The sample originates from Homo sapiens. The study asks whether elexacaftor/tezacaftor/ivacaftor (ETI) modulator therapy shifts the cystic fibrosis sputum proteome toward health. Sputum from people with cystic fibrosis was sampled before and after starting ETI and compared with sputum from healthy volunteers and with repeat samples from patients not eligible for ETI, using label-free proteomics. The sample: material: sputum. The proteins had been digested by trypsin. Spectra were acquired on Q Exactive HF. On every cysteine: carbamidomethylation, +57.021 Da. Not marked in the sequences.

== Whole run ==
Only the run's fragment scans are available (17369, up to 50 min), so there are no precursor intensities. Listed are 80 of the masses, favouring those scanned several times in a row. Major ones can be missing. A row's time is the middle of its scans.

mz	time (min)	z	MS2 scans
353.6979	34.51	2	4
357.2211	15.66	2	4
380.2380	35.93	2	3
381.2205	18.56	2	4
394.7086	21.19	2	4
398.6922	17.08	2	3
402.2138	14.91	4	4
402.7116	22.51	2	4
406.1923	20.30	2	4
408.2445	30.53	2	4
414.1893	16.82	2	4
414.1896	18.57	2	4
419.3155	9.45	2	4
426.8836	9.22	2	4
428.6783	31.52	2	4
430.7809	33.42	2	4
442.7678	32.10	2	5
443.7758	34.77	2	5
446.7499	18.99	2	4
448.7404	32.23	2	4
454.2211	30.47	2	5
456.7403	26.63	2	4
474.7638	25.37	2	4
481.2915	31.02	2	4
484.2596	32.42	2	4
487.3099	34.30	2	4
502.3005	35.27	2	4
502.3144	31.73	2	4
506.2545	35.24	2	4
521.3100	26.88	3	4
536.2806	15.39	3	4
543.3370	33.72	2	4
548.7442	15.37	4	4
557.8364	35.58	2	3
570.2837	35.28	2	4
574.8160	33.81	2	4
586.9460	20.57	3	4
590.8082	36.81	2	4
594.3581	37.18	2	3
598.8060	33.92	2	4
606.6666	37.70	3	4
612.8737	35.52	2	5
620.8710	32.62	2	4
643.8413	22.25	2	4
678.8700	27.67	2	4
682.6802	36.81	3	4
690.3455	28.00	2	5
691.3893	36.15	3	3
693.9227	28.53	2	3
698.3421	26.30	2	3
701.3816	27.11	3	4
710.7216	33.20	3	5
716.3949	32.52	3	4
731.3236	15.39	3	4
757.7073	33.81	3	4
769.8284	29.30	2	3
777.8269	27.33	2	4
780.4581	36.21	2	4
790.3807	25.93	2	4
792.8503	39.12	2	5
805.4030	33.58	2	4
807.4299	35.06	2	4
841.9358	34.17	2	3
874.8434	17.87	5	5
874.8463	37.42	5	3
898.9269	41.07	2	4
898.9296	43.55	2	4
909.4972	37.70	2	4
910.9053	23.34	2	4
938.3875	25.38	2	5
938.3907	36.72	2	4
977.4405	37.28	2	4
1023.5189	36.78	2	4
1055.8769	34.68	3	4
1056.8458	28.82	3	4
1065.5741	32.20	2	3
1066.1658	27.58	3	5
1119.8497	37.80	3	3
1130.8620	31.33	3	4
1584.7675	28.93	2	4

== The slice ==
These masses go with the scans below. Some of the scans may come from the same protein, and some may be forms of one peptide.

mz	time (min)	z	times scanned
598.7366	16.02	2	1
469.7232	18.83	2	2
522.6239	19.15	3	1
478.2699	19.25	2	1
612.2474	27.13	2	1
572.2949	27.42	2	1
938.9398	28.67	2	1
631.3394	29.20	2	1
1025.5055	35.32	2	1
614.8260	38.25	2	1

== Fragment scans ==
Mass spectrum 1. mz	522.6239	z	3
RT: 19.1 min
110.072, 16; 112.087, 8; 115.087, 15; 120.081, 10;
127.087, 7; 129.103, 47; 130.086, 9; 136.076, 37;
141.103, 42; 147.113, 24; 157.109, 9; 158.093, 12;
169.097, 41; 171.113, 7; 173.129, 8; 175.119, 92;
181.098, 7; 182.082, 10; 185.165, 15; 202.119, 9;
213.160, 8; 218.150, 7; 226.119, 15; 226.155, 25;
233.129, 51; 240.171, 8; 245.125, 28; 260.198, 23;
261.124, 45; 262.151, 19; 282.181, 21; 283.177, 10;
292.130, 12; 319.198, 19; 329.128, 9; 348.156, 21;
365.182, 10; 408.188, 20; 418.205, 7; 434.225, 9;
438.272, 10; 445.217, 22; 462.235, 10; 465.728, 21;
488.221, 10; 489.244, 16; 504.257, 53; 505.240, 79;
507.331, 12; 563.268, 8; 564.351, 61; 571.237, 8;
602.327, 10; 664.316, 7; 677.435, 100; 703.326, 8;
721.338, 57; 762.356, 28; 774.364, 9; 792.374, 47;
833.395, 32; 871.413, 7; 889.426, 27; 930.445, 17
Peak assignments: {"147.113": "y1 +K", "218.150": "y2 +A", "319.198": "y3 +T", "434.225": "y4 +D", "563.268": "y5 +E", "664.316": "y6 +T", "721.338": "y7 +G", "792.374": "y8 +A", "889.426": "y9 +P", "445.217": "y9++", "171.113": "b2 +LG", "564.351": "b6", "677.435": "b7 +L", "129.103": "y1-H2O", "130.086": "y1-NH3", "703.326": "y7-H2O", "774.364": "y8-H2O", "871.413": "y9-H2O", "240.171": "a3", "226.119": "PAG internal", "282.181": "PAL internal", "283.177": "GPK internal", "507.331": "PKPAL internal", "571.237": "PAGTED internal"}
Top hit: LGPKPALPAGTEDTAK
Probability: 0.99

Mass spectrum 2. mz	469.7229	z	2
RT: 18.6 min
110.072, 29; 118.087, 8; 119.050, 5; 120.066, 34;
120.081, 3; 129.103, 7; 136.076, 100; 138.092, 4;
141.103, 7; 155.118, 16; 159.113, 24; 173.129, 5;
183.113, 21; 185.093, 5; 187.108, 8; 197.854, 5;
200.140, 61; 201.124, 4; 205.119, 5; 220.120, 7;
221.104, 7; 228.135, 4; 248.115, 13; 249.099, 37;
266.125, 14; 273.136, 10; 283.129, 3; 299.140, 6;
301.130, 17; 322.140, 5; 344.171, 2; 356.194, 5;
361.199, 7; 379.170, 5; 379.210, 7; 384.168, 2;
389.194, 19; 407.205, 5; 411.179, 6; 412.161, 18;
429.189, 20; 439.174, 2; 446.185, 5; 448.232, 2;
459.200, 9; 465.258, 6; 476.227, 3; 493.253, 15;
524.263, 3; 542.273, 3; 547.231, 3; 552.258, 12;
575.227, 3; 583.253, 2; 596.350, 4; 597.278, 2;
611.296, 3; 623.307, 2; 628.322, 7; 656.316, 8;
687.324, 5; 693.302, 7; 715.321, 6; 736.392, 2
Peak assignments: {"120.066": "y1 +T", "283.129": "y2 +Y", "583.253": "y4 +HY", "228.135": "b2 +NL", "356.194": "b3 +Q", "493.253": "b4 +H", "656.316": "b5 +Y", "693.302": "y5-H2O", "476.227": "b4-NH3", "200.140": "a2", "465.258": "a4", "628.322": "a5", "266.125": "QH internal", "273.136": "HY-CO internal", "301.130": "HY internal", "379.210": "LQH internal", "429.189": "QHY internal", "542.273": "LQHY internal", "110.072": "immonium H", "136.076": "immonium Y"}
Top hit: NLQHYYT
Probability: 0.50
Also possible: anything else - 0.50

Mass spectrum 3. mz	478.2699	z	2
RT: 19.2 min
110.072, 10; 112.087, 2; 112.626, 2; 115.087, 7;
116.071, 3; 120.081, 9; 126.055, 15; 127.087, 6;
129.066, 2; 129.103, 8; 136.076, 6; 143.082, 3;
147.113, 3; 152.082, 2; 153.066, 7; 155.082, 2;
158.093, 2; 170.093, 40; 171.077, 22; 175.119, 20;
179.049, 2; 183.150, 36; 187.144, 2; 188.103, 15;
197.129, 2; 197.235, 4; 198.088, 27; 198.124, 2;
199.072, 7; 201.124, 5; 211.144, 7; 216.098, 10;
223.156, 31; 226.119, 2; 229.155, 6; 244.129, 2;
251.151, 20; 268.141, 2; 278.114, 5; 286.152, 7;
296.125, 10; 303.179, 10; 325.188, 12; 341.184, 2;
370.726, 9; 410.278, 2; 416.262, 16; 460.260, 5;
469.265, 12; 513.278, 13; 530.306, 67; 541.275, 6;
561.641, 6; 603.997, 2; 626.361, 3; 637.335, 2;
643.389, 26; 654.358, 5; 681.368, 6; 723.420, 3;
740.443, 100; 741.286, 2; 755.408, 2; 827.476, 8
Peak assignments: {"175.119": "y1 +R", "303.179": "y2 +Q", "416.262": "y3 +L", "530.306": "y4 +N", "643.389": "y5 +I", "740.443": "y6 +P", "370.726": "y6++", "827.476": "y7 +S", "216.098": "b2 +QS", "158.093": "y1-NH3", "286.152": "y2-NH3", "513.278": "y4-NH3", "626.361": "y5-NH3", "723.420": "y6-NH3", "198.088": "b2-H2O", "199.072": "b2-NH3", "296.125": "b3-NH3", "188.103": "a2", "469.265": "precursor-H2O++", "183.150": "PI-CO internal", "211.144": "PI internal", "325.188": "PIN internal", "112.087": "immonium R-NH3"}
Top hit: QSPINLQR
Probability: 0.99

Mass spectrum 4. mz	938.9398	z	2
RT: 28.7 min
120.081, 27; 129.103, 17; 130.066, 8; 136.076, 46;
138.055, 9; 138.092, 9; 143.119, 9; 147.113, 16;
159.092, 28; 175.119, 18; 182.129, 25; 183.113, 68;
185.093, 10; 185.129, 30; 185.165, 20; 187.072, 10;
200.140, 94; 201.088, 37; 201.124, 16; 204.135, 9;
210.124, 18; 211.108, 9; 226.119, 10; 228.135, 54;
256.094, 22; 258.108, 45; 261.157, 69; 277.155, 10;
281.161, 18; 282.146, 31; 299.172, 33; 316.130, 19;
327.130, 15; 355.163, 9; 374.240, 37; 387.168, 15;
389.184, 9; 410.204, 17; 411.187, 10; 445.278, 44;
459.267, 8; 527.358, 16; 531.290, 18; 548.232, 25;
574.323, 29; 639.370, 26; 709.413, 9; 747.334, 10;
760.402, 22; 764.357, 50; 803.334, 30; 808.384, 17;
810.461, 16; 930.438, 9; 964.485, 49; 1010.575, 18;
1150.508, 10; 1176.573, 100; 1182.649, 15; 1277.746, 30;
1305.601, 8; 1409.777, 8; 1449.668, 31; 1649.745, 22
Peak assignments: {"147.113": "y1 +K", "204.135": "y2 +G", "261.157": "y3 +G", "374.240": "y4 +L", "445.278": "y5 +A", "574.323": "y6 +E", "760.402": "y7 +W", "964.485": "y9 +GF", "1176.573": "y11 +PD", "1449.668": "y14 +GSE", "1649.745": "y16 +AE", "228.135": "b2 +QV", "299.172": "b3 +A", "129.103": "y1-H2O", "210.124": "b2-H2O", "211.108": "b2-NH3", "281.161": "b3-H2O", "282.146": "b3-NH3", "410.204": "b4-H2O", "411.187": "b4-NH3", "200.140": "a2", "185.129": "AL internal", "187.072": "EG internal", "201.088": "AE internal", "258.108": "AEG internal", "316.130": "WE internal", "387.168": "WEA internal", "120.081": "immonium F", "159.092": "immonium W"}
Top hit: QVAEGSEPDGFWEALGGK
Probability: 0.99

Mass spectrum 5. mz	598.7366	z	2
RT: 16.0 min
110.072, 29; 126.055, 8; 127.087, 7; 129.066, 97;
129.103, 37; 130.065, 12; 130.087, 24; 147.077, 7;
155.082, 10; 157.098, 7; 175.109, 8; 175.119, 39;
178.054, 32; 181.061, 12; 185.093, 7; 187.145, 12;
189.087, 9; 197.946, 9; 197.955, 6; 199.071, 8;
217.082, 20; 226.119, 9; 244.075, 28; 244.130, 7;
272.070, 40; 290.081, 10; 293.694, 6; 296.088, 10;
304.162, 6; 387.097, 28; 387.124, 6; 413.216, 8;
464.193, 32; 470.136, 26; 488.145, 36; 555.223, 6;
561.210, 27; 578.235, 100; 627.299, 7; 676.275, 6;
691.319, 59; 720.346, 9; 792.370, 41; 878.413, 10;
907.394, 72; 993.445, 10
Peak assignments: {"175.119": "y1 +R", "304.162": "y2 +E", "464.193": "y3 +C", "578.235": "y4 +N", "691.319": "y5 +I", "792.370": "y6 +T", "907.394": "y7 +D", "290.081": "b2 +EC", "561.210": "y4-NH3", "272.070": "b2-H2O", "387.097": "b3-H2O", "488.145": "b4-H2O", "189.087": "DT-CO internal", "199.071": "DT-H2O internal", "217.082": "DT internal"}
Top hit: ECDTINCER
Probability: 0.99

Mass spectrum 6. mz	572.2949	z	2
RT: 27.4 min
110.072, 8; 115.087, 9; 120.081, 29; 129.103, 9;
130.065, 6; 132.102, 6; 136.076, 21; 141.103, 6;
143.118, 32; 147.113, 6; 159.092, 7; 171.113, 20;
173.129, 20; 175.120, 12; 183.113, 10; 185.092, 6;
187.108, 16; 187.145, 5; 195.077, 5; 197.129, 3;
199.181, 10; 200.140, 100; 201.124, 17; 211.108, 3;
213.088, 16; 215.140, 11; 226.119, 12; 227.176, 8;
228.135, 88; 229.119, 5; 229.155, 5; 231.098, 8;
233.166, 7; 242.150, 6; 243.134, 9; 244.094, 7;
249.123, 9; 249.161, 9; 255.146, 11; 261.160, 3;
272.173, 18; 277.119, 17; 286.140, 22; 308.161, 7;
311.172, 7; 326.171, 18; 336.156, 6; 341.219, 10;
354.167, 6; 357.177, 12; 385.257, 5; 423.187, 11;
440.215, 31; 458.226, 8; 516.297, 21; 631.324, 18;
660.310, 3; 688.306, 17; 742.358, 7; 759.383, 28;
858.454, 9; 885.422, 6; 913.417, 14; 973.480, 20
Peak assignments: {"175.120": "y1 +R", "272.173": "y2 +P", "385.257": "y3 +L", "516.297": "y4 +M", "631.324": "y5 +D", "759.383": "y6 +Q", "858.454": "y7 +V", "973.480": "y8 +D", "171.113": "b2 +GL", "286.140": "b3 +D", "255.146": "y2-NH3", "742.358": "y6-NH3", "143.118": "a2"}
Top hit: GLDVQDMLPR
Probability: 0.99

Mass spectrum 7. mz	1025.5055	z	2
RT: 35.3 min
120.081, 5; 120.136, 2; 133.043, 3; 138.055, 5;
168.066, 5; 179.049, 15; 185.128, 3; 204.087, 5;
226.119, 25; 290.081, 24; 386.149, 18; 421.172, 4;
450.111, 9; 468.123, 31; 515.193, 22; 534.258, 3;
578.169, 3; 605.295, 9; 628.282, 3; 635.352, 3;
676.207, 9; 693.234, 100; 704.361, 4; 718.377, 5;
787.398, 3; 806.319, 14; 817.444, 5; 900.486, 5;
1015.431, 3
Peak assignments: {"179.049": "y1 +C", "468.123": "y3 +CE", "693.234": "y5 +PQ", "806.319": "y6 +L", "185.128": "b2 +AL", "605.295": "b6", "718.377": "b7 +I", "817.444": "b8 +V", "290.081": "y2-H2O", "450.111": "y3-H2O", "578.169": "y4-H2O", "676.207": "y5-NH3", "1015.431": "y8-H2O", "900.486": "b9-H2O", "226.119": "PQ internal", "386.149": "PQC internal", "421.172": "GFTD internal", "515.193": "PQCE internal", "120.081": "immonium F", "133.043": "immonium C(cam)"}
Top hit: ALGFTDIVTVQVLPQCEC
Probability: 0.90

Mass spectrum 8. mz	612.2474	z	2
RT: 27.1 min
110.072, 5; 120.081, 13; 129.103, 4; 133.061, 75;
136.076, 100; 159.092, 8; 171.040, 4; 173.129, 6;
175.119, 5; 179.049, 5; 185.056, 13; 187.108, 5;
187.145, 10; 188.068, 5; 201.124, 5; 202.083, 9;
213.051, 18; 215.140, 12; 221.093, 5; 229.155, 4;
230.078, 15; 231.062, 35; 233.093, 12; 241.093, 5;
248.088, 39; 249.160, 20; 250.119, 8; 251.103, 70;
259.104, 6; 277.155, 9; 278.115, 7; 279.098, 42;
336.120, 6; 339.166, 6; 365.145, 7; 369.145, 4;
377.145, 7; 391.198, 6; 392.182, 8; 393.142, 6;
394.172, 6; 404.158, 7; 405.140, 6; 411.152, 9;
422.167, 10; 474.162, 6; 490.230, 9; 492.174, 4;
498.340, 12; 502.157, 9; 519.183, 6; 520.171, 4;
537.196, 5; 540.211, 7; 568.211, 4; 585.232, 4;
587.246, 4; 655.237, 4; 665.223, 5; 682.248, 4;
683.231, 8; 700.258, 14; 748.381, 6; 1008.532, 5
Peak assignments: {"133.061": "y1 +N", "248.088": "y2 +D", "411.152": "y3 +Y", "279.098": "b2 +DY", "336.120": "b3 +G", "537.196": "b5 +SN", "700.258": "b6 +Y", "230.078": "y2-H2O", "231.062": "y2-NH3", "393.142": "y3-H2O", "405.140": "b4-H2O", "519.183": "b5-H2O", "520.171": "b5-NH3", "682.248": "b6-H2O", "683.231": "b6-NH3", "251.103": "a2", "202.083": "SN internal", "221.093": "YG internal", "241.093": "GSN-H2O internal", "249.160": "YL-CO internal", "250.119": "NY-CO internal", "259.104": "GSN internal", "277.155": "YL internal", "278.115": "NY internal", "365.145": "SNY internal", "391.198": "NYL internal", "392.182": "LYD internal", "422.167": "YGSN internal", "136.076": "immonium Y"}
Top hit: DYGSNYLYDN
Probability: 0.99

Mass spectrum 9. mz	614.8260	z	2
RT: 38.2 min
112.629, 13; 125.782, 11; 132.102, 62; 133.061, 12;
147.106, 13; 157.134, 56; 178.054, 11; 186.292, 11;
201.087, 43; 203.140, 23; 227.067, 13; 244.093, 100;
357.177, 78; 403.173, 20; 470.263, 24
Peak assignments: {"132.102": "y1 +I", "244.093": "b2 +QD", "357.177": "b3 +L", "470.263": "b4 +L", "227.067": "b2-NH3"}
Top hit: QDLLTAAPASEI
Probability: 0.70
Also possible: anything else - 0.30

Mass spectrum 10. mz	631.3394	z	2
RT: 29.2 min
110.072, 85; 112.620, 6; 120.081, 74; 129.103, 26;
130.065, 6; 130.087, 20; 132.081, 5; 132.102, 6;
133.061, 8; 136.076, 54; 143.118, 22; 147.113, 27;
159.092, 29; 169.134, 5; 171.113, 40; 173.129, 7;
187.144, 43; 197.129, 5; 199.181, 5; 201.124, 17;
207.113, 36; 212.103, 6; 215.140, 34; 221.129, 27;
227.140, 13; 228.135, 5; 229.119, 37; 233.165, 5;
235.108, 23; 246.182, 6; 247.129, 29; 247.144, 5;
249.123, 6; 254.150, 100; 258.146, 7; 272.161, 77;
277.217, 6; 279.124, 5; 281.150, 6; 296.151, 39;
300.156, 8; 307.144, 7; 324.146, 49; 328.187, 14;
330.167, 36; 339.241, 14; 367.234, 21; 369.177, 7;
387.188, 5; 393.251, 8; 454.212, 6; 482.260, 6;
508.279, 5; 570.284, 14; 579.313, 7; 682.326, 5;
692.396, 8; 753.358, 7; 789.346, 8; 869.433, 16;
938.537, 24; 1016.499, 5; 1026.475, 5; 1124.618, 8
Peak assignments: {"147.113": "y1 +K", "246.182": "y2 +V", "393.251": "y3 +F", "508.279": "y4 +D", "579.313": "y5 +A", "692.396": "y6 +L", "938.537": "y8 +FV", "1124.618": "y9 +W", "324.146": "b2 +HW", "570.284": "b4 +FV", "869.433": "b7 +LAD", "1016.499": "b8 +F", "129.103": "y1-H2O", "130.087": "y1-NH3", "296.151": "a2", "300.156": "LAD internal", "110.072": "immonium H", "120.081": "immonium F", "159.092": "immonium W"}
Top hit: HWFVLADFVK
Probability: 0.99

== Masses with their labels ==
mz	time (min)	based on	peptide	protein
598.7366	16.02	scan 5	ECDTINCER	ITGB2
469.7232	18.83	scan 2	NLQHYYT (only a guess)	CA6, if the peptide is right
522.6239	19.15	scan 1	LGPKPALPAGTEDTAK	GSN
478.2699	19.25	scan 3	QSPINLQR	CA6
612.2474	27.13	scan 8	DYGSNYLYDN	HTN1
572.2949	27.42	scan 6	GLDVQDMLPR	CA6
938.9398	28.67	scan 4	QVAEGSEPDGFWEALGGK	GSN
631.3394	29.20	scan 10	HWFVLADFVK	CA6
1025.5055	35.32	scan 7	ALGFTDIVTVQVLPQCEC	ITGB2
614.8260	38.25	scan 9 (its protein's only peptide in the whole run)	QDLLTAAPASEI (uncertain)	ARL3, if the peptide is right (rests on one peptide)

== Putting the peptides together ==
- Scans 1 and 4: 2 peptides of Gelsolin (GSN, P06396). These scans cover residues 274-289 and 631-648 of its 782 residues.
- Scans 3, 6 and 10: 3 peptides of Carbonic anhydrase 6 (CA6, P23280). These scans cover residues 47-54, 198-207 and 229-238 of its 308 residues. Scan 2 may belong here too.
- Scans 5 and 7: 2 peptides of Integrin beta-2 (ITGB2, P05107). These scans cover residues 430-447 and 535-543 of its 769 residues.